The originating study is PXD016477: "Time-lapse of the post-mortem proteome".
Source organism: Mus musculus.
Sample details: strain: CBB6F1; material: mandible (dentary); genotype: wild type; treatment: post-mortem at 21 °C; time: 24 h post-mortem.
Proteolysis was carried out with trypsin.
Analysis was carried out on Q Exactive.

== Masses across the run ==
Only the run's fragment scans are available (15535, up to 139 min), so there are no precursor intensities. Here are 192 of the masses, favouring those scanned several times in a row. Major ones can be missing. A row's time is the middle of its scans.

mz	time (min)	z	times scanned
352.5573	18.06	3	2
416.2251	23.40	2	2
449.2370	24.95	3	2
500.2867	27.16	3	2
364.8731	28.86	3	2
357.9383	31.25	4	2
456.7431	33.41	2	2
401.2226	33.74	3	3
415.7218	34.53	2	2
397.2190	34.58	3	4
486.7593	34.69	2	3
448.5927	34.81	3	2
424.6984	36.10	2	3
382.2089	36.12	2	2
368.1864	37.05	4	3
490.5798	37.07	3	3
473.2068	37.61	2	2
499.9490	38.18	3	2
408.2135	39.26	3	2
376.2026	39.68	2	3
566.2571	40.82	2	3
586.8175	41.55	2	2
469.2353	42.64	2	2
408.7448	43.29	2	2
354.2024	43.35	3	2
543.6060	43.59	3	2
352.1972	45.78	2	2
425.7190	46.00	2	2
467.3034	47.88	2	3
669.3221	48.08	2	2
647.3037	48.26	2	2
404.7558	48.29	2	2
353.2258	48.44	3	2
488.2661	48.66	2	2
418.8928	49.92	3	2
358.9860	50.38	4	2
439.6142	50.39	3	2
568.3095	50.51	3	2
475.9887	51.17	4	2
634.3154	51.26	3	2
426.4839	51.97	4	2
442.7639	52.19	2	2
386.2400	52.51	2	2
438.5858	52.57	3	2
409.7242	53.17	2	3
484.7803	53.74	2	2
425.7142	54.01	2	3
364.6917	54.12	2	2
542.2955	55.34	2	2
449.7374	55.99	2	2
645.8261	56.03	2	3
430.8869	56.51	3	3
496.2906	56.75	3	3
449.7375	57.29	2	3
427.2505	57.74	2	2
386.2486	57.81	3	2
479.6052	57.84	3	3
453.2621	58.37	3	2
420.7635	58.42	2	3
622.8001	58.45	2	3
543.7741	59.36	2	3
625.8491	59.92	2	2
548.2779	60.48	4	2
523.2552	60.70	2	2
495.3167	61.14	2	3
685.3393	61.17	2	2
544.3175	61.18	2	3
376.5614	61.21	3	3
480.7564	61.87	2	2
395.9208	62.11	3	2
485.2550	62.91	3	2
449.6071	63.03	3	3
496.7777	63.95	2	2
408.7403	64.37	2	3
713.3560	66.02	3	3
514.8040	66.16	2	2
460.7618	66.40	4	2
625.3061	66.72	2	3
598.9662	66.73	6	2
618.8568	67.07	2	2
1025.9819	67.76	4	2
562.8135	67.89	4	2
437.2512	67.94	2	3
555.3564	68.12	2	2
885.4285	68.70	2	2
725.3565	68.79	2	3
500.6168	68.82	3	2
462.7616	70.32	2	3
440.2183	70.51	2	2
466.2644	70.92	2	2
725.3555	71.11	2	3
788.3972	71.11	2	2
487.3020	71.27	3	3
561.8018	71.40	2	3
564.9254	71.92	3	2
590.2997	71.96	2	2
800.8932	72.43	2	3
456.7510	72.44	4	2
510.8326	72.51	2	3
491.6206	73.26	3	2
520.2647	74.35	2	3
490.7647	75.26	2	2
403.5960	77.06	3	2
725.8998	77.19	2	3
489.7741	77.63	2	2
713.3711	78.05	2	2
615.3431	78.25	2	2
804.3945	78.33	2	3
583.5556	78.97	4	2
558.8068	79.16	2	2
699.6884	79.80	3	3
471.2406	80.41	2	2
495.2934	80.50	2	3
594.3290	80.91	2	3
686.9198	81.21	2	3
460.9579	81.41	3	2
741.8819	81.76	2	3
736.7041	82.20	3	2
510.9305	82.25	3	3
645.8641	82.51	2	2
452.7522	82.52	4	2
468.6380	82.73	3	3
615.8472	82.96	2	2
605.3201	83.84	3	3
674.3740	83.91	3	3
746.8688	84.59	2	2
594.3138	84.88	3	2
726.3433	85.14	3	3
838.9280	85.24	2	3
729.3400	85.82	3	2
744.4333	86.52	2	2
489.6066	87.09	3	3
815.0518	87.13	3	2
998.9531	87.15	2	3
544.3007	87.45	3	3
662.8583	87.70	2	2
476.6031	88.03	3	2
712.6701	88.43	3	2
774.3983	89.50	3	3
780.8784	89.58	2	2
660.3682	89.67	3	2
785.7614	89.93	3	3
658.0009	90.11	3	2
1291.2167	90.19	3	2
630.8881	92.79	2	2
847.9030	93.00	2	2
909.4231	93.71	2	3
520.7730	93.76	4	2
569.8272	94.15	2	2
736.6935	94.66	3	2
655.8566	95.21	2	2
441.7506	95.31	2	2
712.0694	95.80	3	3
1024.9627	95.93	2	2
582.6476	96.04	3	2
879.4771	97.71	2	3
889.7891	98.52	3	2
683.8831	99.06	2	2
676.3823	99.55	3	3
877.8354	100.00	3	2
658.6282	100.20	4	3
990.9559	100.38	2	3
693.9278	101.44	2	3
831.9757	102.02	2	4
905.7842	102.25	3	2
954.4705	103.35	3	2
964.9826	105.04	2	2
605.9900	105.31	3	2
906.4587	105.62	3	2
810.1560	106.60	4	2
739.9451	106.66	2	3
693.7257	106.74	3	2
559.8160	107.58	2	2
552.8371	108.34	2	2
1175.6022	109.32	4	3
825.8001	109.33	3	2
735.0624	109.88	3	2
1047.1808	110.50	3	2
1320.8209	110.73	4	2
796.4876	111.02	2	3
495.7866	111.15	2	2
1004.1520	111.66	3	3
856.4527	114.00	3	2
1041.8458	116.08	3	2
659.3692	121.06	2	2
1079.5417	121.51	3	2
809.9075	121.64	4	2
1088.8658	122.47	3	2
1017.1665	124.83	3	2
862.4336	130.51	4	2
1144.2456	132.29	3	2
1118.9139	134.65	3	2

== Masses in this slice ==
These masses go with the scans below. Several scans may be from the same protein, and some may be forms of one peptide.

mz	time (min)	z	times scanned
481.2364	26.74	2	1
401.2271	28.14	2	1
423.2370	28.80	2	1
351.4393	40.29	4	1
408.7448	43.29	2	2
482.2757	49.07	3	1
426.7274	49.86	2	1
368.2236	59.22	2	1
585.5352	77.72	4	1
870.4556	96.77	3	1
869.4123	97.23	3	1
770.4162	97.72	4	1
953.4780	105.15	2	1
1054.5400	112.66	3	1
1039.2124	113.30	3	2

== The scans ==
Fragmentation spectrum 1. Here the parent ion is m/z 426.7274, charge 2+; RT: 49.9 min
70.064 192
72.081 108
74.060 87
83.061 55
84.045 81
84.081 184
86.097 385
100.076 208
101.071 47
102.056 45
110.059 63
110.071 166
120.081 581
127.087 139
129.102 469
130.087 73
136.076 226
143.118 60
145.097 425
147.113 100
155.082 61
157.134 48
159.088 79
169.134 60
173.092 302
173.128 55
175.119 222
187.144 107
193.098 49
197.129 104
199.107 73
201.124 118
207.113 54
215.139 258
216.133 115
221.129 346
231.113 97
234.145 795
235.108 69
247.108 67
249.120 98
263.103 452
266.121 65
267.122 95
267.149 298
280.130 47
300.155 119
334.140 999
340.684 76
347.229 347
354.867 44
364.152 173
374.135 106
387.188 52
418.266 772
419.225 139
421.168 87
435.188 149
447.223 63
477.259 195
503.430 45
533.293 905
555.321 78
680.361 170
Peaks accounted for: y(1) 147.113, y(2) 234.145, y(3) 347.229, y(4) 418.266, y(5) 533.293, y(5)(2+) 267.149, y(6) 680.361, y(6)(2+) 340.684, b(2) 173.092, b(4) 435.188, y(1)-H2O 129.102, y(1)-NH3 130.087, y(2)-H2O 216.133, y(4)-NH3(2+) 201.124, b(2)-H2O 155.082, a(2) 145.097, internal FD-CO 235.108, internal FD 263.103, internal DAI 300.155, internal FDA 334.140, internal TFD 364.152, internal DAIS 387.188, internal FDAI 447.223, immonium T 74.060, immonium K-NH3 84.081, immonium L/I 86.097, immonium F 120.081
Match: ATFDAISK [0.99]
Source protein: Small ribosomal subunit protein uS5 (Rps2, P25444)

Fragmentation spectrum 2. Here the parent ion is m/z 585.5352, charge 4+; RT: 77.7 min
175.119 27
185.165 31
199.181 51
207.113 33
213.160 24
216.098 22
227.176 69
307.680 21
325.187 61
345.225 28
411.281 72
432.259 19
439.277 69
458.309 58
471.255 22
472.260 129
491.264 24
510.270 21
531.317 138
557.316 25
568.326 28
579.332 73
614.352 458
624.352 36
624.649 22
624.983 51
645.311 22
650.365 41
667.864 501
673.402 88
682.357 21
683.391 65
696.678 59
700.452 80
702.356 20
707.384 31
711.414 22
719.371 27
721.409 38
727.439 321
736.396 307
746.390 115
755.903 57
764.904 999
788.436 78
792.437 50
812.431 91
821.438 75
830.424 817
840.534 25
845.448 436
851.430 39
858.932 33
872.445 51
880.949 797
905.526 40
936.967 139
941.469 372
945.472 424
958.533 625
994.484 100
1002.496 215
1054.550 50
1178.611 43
Peaks accounted for: y(1) 175.119, y(4) 432.259, y(5) 579.332, y(6) 650.365, y(7) 721.409, y(8) 792.437, y(9) 905.526, y(10)(2+) 531.317, y(12)(2+) 624.352, y(13)(2+) 667.864, y(14)(2+) 736.396, y(14)(3+) 491.264, y(15)(2+) 764.904, y(15)(3+) 510.270, y(16)(2+) 830.424, y(17)(2+) 880.949, y(18)(2+) 945.472, y(19)(2+) 1002.496, y(20)(3+) 702.356, y(15)-H2O(2+) 755.903, y(17)-NH3(2+) 872.445, y(18)-NH3(2+) 936.967, a(2) 207.113, internal TN 216.098
Match: FSTNETMGHSADRLAAAFAVSR [0.99]
Source protein: Trifunctional enzyme subunit beta, mitochondrial (Hadhb, Q99JY0)

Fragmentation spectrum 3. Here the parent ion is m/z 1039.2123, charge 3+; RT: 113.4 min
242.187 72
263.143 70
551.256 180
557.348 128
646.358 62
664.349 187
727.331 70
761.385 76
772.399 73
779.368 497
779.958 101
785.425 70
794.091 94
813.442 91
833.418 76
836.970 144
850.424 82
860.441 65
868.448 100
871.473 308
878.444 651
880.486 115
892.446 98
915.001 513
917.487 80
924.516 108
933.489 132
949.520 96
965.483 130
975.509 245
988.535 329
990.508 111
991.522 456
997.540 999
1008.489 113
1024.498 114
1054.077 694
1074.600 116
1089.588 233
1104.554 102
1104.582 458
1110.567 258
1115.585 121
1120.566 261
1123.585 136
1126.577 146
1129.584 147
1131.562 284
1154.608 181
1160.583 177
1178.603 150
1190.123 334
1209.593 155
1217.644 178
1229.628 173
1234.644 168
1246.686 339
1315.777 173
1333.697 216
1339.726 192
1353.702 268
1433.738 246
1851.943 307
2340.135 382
Peaks accounted for: y(2) 263.143, y(26)(2+) 1353.702, b(2) 242.187, b(5) 557.348, b(12) 1315.777, b(15)(2+) 779.958, b(16)(2+) 836.970, b(17)(2+) 880.486, b(19)(2+) 997.540, b(20)(2+) 1054.077, y(11)-H2O 1104.554, b(17)-H2O(2+) 871.473, b(18)-H2O(2+) 915.001, b(19)-H2O(2+) 988.535, b(24)-NH3(2+) 1217.644
Match: LKPAFIKPYGTVTAANSSFLTDGASAMLIM [0.90]
Source protein: Trifunctional enzyme subunit beta, mitochondrial (Hadhb, Q99JY0)

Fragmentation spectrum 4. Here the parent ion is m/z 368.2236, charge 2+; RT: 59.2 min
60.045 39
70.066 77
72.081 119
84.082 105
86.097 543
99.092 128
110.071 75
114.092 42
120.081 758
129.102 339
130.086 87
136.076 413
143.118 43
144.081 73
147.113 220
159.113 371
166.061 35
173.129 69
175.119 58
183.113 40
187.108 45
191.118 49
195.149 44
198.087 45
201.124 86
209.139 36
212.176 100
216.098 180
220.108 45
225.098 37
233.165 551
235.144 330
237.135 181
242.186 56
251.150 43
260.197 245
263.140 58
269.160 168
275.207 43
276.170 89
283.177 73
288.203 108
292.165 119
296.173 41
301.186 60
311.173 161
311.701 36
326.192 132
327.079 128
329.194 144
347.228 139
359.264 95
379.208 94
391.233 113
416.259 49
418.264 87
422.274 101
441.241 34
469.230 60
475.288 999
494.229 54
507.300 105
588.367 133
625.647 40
Peaks accounted for: y(1) 147.113, y(2) 260.197, y(3) 347.228, y(4) 418.264, y(5) 475.288, y(6) 588.367, y(1)-H2O 129.102, y(1)-NH3 130.086, y(2)-H2O 242.186, y(4)-NH3(2+) 201.124, a(2) 233.165, internal GAS-H2O 198.087, internal GAS 216.098, immonium S 60.045, immonium K-NH3 84.082, immonium L/I 86.097, immonium F 120.081
Match: FLGASLK [0.99]
Source protein: Small ribosomal subunit protein uS5 (Rps2, P25444)

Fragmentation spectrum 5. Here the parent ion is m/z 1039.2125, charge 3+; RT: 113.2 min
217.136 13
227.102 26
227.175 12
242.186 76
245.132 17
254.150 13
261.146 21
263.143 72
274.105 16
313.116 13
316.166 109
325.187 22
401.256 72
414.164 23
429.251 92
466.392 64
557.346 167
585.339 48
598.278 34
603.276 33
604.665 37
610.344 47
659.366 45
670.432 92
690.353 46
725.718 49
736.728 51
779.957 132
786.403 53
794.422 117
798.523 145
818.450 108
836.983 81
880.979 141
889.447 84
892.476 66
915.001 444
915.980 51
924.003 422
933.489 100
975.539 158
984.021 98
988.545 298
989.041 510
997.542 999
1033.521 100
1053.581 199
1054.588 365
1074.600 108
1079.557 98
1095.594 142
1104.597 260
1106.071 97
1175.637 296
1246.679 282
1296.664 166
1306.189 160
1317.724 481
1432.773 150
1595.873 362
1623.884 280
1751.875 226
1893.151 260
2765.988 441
The same precursor as scan 3 and at about the same time. The peaks in common include that scan's b(2), b(5), b(15)(2+), b(16)(2+), b(19)(2+) and y(2).
Peaks accounted for: y(2) 263.143, b(2) 242.186, b(5) 557.346, b(6) 670.432, b(7) 798.523, b(15)(2+) 779.957, b(16)(2+) 836.983, b(18)(2+) 924.003, b(19)(2+) 997.542, b(21)(2+) 1104.597, y(2)-H2O 245.132, b(18)-H2O(2+) 915.001, b(19)-H2O(2+) 988.545, b(19)-NH3(2+) 989.041, b(21)-H2O(2+) 1095.594, b(26)-NH3(2+) 1296.664, prec-NH3(3+) 1033.521, internal LI 227.175, internal TDG 274.105, internal PAF 316.166, internal PAFI 429.251
Match: LKPAFIKPYGTVTAANSSFLTDGASAMLIM [0.90]
Source protein: Trifunctional enzyme subunit beta, mitochondrial (Hadhb, Q99JY0)

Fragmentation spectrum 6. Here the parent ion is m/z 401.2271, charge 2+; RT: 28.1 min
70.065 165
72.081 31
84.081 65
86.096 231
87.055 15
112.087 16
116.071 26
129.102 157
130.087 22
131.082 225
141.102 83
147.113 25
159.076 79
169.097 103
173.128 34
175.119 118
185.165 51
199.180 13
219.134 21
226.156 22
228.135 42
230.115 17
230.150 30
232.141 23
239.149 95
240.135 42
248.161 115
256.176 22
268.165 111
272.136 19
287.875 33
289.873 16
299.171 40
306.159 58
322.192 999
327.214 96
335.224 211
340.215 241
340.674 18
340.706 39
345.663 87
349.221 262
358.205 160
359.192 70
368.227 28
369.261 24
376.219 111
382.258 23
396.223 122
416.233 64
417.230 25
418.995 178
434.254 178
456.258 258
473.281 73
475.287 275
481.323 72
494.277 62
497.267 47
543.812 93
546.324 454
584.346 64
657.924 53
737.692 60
Peaks accounted for: y(1) 147.113, y(2) 248.161, y(3) 376.219, y(4) 475.287, y(5) 546.324, y(6)(2+) 322.192, b(2) 159.076, y(1)-H2O 129.102, y(1)-NH3 130.087, y(2)-H2O 230.150, y(3)-H2O 358.205, y(3)-NH3 359.192, a(2) 131.082, a(3) 228.135, internal AP-CO 141.102, internal AP 169.097, internal QT 230.115, internal APA 240.135, internal PAV 268.165, internal AVQ 299.171, internal PAVQ 396.223, immonium P 70.065, immonium V 72.081, immonium K-NH3 84.081
Match: SAPAVQTK [0.99]
Source protein: Trifunctional enzyme subunit beta, mitochondrial (Hadhb, Q99JY0)

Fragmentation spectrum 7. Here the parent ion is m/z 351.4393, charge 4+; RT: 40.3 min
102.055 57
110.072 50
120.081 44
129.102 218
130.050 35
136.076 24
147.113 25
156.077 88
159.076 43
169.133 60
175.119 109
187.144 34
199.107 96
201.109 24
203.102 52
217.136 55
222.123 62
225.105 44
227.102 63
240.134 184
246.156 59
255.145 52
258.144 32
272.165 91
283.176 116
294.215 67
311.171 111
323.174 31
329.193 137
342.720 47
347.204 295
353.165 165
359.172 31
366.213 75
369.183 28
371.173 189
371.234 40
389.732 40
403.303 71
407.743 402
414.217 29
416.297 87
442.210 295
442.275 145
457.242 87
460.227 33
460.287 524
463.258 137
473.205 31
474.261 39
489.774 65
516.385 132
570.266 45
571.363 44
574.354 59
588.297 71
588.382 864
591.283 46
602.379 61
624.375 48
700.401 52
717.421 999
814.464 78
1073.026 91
Peaks accounted for: y(1) 175.119, y(2) 246.156, y(3) 347.204, y(4) 460.287, y(5) 588.382, y(6) 717.421, y(7)(2+) 407.743, y(7)(3+) 272.165, b(2) 258.144, b(4) 460.227, y(3)-H2O 329.193, y(4)-H2O 442.275, y(6)-NH3 700.401, y(8)-H2O(2+) 463.258, b(2)-H2O 240.134, b(3)-H2O 371.173, b(4)-H2O 442.210, a(1) 102.055, internal EP-CO 199.107, internal EP 227.102
Match: EKMAEPEKLTAR [0.99]
Source protein: Sushi repeat-containing protein SRPX2 (Srpx2, Q8R054)

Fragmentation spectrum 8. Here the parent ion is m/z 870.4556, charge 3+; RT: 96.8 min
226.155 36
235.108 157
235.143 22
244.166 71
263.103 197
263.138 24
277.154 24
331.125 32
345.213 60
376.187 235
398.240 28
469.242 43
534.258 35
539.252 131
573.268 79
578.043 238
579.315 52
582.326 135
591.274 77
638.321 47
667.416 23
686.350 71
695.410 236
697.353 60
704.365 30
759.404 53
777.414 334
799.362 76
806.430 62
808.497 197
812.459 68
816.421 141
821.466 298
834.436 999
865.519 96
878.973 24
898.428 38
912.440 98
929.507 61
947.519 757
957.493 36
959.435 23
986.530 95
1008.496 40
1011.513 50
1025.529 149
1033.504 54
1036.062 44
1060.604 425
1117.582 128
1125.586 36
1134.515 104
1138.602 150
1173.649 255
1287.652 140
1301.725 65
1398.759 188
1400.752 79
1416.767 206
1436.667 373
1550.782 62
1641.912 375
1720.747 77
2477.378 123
Peaks accounted for: y(2) 244.166, y(3) 345.213, y(5) 579.315, y(7) 777.414, y(8) 834.436, y(9) 947.519, y(10) 1060.604, y(13) 1416.767, y(15) 1641.912, y(15)(2+) 821.466, y(16)(2+) 878.973, y(18)(2+) 986.530, y(19)(2+) 1036.062, y(20)(2+) 1117.582, b(2) 263.103, b(3) 376.187, b(4) 539.252, b(5) 638.321, b(12) 1436.667, y(2)-H2O 226.155, y(4)-H2O 398.240, y(7)-H2O 759.404, y(8)-H2O 816.421, y(9)-H2O 929.507, y(13)-H2O 1398.759, y(15)-H2O(2+) 812.459, a(2) 235.108, internal YV-CO 235.143, internal YV 263.138, internal IY 277.154, internal SQD 331.125, internal QDPK 469.242, internal PTYAT 534.258, internal PKDQL 582.326, internal PKDQLL 695.410
Match: DFIYVSQDPKDQLLLGPTYATPK [0.99]
Source protein: Trifunctional enzyme subunit beta, mitochondrial (Hadhb, Q99JY0)

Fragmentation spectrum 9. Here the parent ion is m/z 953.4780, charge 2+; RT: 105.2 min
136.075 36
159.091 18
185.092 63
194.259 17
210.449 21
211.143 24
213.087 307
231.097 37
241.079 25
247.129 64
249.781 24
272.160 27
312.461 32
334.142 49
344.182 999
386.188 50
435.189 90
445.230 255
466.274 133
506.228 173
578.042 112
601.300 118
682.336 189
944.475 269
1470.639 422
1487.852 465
Peaks accounted for: y(2) 247.129, y(3) 344.182, y(4) 445.230, b(4) 435.189, b(5) 506.228, b(6)-H2O 601.300, prec-H2O(2+) 944.475, internal PD-CO 185.092, internal PD 213.087, internal AIS 272.160, internal FDA 334.142, immonium Y 136.075
Match: ATFDAISKTYSYLTPDL [0.90]
Source protein: Small ribosomal subunit protein uS5 (Rps2, P25444)

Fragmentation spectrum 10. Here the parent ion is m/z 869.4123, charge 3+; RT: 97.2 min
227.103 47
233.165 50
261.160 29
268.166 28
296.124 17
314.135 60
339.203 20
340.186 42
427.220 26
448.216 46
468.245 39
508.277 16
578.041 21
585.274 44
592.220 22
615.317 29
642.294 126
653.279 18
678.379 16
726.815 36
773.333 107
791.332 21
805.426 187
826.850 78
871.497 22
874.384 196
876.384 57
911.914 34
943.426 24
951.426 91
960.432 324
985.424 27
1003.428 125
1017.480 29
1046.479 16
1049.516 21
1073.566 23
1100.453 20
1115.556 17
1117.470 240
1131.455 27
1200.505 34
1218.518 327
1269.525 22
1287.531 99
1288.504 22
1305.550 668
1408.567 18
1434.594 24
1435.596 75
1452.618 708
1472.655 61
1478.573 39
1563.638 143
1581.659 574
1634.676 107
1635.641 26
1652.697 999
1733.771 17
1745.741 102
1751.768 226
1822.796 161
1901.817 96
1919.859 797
Peaks accounted for: y(4) 448.216, y(5) 585.274, y(6) 642.294, y(7) 773.333, y(8) 874.384, y(9) 1003.428, y(10) 1117.470, y(11) 1218.518, y(12) 1305.550, y(12)(2+) 653.279, y(13) 1452.618, y(13)(2+) 726.815, y(14) 1581.659, y(14)(2+) 791.332, y(15) 1652.697, y(15)(2+) 826.850, y(16) 1751.768, y(16)(2+) 876.384, y(17) 1822.796, y(17)(2+) 911.914, y(18) 1919.859, y(18)(2+) 960.432, b(2) 261.160, y(9)-H2O 985.424, y(10)-NH3 1100.453, y(11)-H2O 1200.505, y(12)-H2O 1287.531, y(13)-NH3 1435.596, y(14)-H2O 1563.638, y(15)-H2O 1634.676, y(18)-H2O(2+) 951.426, a(2) 233.165, internal PE 227.103, internal PAV 268.166, internal SPE-H2O 296.124, internal SPE 314.135, internal PAVA 339.203, internal PEL 340.186, internal LSPE 427.220, internal PAVAE 468.245, internal PELPA 508.277, internal PAVAEF 615.317
Match: FLSPELPAVAEFSTNETMGHSADR [0.99]
Source protein: Trifunctional enzyme subunit beta, mitochondrial (Hadhb, Q99JY0)

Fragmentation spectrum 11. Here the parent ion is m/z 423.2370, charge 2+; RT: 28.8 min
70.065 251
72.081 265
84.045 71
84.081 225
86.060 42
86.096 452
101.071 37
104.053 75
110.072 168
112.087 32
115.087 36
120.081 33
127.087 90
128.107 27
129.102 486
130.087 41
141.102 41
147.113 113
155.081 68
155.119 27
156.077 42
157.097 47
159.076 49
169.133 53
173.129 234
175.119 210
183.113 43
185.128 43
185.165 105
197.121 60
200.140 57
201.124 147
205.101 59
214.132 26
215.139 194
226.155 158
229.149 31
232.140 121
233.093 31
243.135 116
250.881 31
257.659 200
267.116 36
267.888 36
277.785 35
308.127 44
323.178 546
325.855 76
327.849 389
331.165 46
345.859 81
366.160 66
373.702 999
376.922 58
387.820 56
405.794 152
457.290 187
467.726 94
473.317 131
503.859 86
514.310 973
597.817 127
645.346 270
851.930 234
Peaks accounted for: y(1) 175.119, y(2) 232.140, y(4) 457.290, y(4)(2+) 229.149, y(5) 514.310, y(5)(2+) 257.659, y(6) 645.346, y(6)(2+) 323.178, y(7)(2+) 373.702, b(2) 201.124, y(2)-H2O 214.132, b(2)-H2O 183.113, a(2) 173.129, internal GP-CO 127.087, internal GP 155.081, internal PK 226.155, immonium P 70.065, immonium V 72.081, immonium K-NH3 84.081, immonium M 104.053, immonium R-NH3 112.087
Match: VTMGPKGR [0.99]
Source protein: 60 kDa heat shock protein, mitochondrial (Hspd1, P63038)

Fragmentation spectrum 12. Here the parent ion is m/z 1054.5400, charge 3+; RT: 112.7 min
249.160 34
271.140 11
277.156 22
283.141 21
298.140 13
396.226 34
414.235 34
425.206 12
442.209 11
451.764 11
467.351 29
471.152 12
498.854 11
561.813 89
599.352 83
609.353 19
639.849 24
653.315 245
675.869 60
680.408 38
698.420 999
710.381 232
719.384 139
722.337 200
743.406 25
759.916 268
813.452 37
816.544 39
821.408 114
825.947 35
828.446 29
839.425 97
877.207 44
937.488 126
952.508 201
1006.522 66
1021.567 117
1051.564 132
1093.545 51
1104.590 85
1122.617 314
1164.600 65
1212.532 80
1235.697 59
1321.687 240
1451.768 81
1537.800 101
Peaks accounted for: b(5) 414.235, b(7) 599.352, b(8) 698.420, b(11) 1021.567, b(12) 1122.617, b(12)(2+) 561.813, b(13) 1235.697, b(14)(2+) 675.869, b(15)(2+) 719.384, b(5)-H2O 396.226, b(8)-H2O 680.408, b(13)-H2O(2+) 609.353, b(15)-H2O(2+) 710.381, b(16)-H2O(2+) 759.916, internal YL-CO 249.160, internal VGN 271.140, internal YL 277.156, internal PPET 425.206, internal PPETID 653.315
Match: AALSAGKVPPETIDSVIVGNVMQSSSDAAYLA [0.90]
Source protein: 3-ketoacyl-CoA thiolase, mitochondrial (Acaa2, Q8BWT1)

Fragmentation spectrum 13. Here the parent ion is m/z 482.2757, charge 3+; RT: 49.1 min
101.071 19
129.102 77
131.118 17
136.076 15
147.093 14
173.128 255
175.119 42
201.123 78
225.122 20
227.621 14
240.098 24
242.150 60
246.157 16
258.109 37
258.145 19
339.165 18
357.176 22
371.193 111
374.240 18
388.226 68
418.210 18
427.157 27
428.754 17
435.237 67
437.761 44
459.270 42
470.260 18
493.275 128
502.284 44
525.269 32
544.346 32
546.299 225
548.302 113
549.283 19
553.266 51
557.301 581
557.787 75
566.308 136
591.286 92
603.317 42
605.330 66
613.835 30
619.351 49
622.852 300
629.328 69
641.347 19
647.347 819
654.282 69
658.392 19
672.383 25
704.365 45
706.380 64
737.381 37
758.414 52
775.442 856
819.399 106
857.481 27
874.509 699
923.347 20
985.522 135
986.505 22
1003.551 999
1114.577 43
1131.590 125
Peaks accounted for: y(1) 175.119, y(2) 246.157, y(4) 459.270, y(5) 546.299, y(6) 647.347, y(7) 775.442, y(7)(2+) 388.226, y(8) 874.509, y(8)(2+) 437.761, y(9) 1003.551, y(9)(2+) 502.284, y(10)(2+) 566.308, y(11)(2+) 622.852, y(12)(2+) 672.383, b(2) 201.123, y(6)-H2O 629.328, y(7)-NH3 758.414, y(8)-NH3 857.481, y(8)-H2O(2+) 428.754, y(9)-H2O(2+) 493.275, y(10)-NH3 1114.577, y(10)-H2O(2+) 557.301, a(2) 173.128, internal QE-H2O 240.098, internal IQ 242.150, internal QE 258.109, internal QEV-H2O 339.165, internal QEV 357.176, internal IQE 371.193, internal VIQE 470.260, immonium Q 101.071
Match: TVIQEVKTSNVAR [0.99]
Source protein: Trifunctional enzyme subunit beta, mitochondrial (Hadhb, Q99JY0)

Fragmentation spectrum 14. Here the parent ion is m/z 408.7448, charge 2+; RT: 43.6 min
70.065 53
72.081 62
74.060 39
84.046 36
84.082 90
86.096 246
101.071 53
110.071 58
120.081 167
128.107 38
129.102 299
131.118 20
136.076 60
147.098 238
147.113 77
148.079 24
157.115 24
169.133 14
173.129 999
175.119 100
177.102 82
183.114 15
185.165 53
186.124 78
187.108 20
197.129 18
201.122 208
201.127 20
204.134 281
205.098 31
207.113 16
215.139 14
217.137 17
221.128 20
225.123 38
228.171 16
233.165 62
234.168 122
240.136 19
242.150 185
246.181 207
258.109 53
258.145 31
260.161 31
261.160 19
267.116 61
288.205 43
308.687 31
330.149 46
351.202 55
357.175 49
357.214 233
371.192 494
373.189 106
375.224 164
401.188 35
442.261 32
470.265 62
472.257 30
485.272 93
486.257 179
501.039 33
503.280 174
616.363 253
Compared with scan 13, this peptide measures about 628.33 Da lighter. Recurring here: scan 13's b(2). Moved by the same mass, divided by the ion's charge: that scan's y(7) to 147.113 (y(1) here), y(8) to 246.181 (y(2) here), y(9) to 375.224 (y(3) here), y(11)(2+) to 308.687 (y(5)(2+) here).
Peaks accounted for: y(1) 147.113, y(2) 246.181, y(3) 375.224, y(4) 503.280, y(5) 616.363, y(5)(2+) 308.687, b(2) 201.122, b(4) 442.261, y(1)-H2O 129.102, y(2)-H2O 228.171, y(3)-H2O 357.214, y(4)-H2O 485.272, y(4)-NH3 486.257, b(2)-H2O 183.114, a(1) 74.060, a(2) 173.129, internal IQ 242.150, internal QE 258.109, internal QEV 357.175, internal IQE 371.192, immonium V 72.081, immonium K-NH3 84.082, immonium L/I 86.096, immonium Q 101.071
Match: TVIQEVK [0.98]
Source protein: Trifunctional enzyme subunit beta, mitochondrial (Hadhb, Q99JY0)

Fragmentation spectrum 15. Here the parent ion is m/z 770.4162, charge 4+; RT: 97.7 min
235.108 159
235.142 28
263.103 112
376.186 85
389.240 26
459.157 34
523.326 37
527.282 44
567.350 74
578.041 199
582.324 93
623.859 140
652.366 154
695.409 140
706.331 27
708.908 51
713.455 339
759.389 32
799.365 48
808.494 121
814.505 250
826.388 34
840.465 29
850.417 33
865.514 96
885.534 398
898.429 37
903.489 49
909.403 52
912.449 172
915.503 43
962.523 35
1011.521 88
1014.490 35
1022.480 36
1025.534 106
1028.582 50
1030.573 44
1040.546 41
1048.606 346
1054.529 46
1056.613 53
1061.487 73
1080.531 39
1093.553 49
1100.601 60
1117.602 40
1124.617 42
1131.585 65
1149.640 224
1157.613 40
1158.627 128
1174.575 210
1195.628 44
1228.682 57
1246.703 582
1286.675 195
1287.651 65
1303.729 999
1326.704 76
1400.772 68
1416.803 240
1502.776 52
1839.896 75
Against scan 8, the neutral mass is about 469.29 Da heavier. The peaks in common include that scan's b(2) and b(3). Moved by the same mass: scan 8's y(2) to 713.455 (y(6) here), y(3) to 814.505 (y(7) here), y(5) to 1048.606 (y(9) here), y(7) to 1246.703 (y(11) here), y(8) to 1303.729 (y(12) here).
Peaks accounted for: y(3) 389.240, y(6) 713.455, y(7) 814.505, y(8) 885.534, y(9) 1048.606, y(10) 1149.640, y(11) 1246.703, y(11)(2+) 623.859, y(12) 1303.729, y(12)(2+) 652.366, y(13) 1416.803, y(13)(2+) 708.908, b(2) 263.103, b(3) 376.186, y(11)-H2O 1228.682, b(23)-NH3(2+) 1287.651, a(2) 235.108, internal PKVLE 567.350, internal PKDQL 582.324, internal PKDQLL 695.409
Match: DFIYVSQDPKDQLLLGPTYATPKVLEK [0.90]
Source protein: Trifunctional enzyme subunit beta, mitochondrial (Hadhb, Q99JY0)

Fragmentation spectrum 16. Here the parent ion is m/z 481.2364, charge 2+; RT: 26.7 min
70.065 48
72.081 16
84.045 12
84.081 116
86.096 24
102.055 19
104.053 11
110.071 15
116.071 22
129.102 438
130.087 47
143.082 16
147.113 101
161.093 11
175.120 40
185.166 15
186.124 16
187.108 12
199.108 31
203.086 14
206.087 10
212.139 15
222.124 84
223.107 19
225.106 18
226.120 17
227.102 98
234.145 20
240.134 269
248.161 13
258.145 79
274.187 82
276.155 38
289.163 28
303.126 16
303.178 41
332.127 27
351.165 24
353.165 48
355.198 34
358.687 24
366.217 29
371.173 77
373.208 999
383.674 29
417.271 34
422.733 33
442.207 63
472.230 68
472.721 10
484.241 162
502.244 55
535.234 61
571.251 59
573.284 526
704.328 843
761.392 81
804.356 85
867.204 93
Relative to scan 7, the neutral mass is about 441.27 Da lighter. Recurring here: that scan's b(2). Shifted by that mass: scan 7's y(5) to 147.113 (y(1) here), y(6) to 276.155 (y(2) here).
Peaks accounted for: y(1) 147.113, y(2) 276.155, y(3) 373.208, y(5) 573.284, y(6) 704.328, b(2) 258.145, y(1)-H2O 129.102, y(1)-NH3 130.087, y(3)-H2O 355.198, y(4)-H2O 484.241, b(2)-H2O 240.134, b(3)-H2O 371.173, b(4)-H2O 442.207, b(5)-H2O 571.251, a(1) 102.055, prec-H2O(2+) 472.230, prec-NH3(2+) 472.721, internal EP-CO 199.108, internal MA 203.086, internal EP 227.102, internal MAE 332.127, immonium P 70.065, immonium E-H2O 84.045, immonium K-NH3 84.081, immonium M 104.053
Match: EKMAEPEK [0.98]
Source protein: Sushi repeat-containing protein SRPX2 (Srpx2, Q8R054)

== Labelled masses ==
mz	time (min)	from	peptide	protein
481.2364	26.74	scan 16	EKMAEPEK	Srpx2
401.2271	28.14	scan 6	SAPAVQTK	Hadhb
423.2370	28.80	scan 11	VTMGPKGR	Hspd1
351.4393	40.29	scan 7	EKMAEPEKLTAR	Srpx2
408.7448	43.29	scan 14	TVIQEVK	Hadhb
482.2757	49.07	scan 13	TVIQEVKTSNVAR	Hadhb
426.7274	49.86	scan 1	ATFDAISK	Rps2
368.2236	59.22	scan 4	FLGASLK	Rps2
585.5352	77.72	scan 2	FSTNETMGHSADRLAAAFAVSR	Hadhb
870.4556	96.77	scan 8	DFIYVSQDPKDQLLLGPTYATPK	Hadhb
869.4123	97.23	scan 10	FLSPELPAVAEFSTNETMGHSADR	Hadhb
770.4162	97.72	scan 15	DFIYVSQDPKDQLLLGPTYATPKVLEK	Hadhb
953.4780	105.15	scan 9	ATFDAISKTYSYLTPDL	Rps2
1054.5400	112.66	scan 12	AALSAGKVPPETIDSVIVGNVMQSSSDAAYLA	Acaa2
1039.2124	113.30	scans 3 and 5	LKPAFIKPYGTVTAANSSFLTDGASAMLIM	Hadhb

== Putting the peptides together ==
- Scans 1, 4 and 9: 3 peptides of Small ribosomal subunit protein uS5 (Rps2, P25444). These scans cover residues 97-103 and 239-255 of its 293 residues.
- Scans 2, 3, 5, 6, 8, 10, 13, 14 and 15: 8 peptides of Trifunctional enzyme subunit beta, mitochondrial (Hadhb, Q99JY0). These scans cover residues 35-42, 106-118, 207-239, 293-322 and 340-366 of its 475 residues.
- Scans 7 and 16: 2 peptides of Sushi repeat-containing protein SRPX2 (Srpx2, Q8R054). These scans cover residues 194-205 of its 468 residues.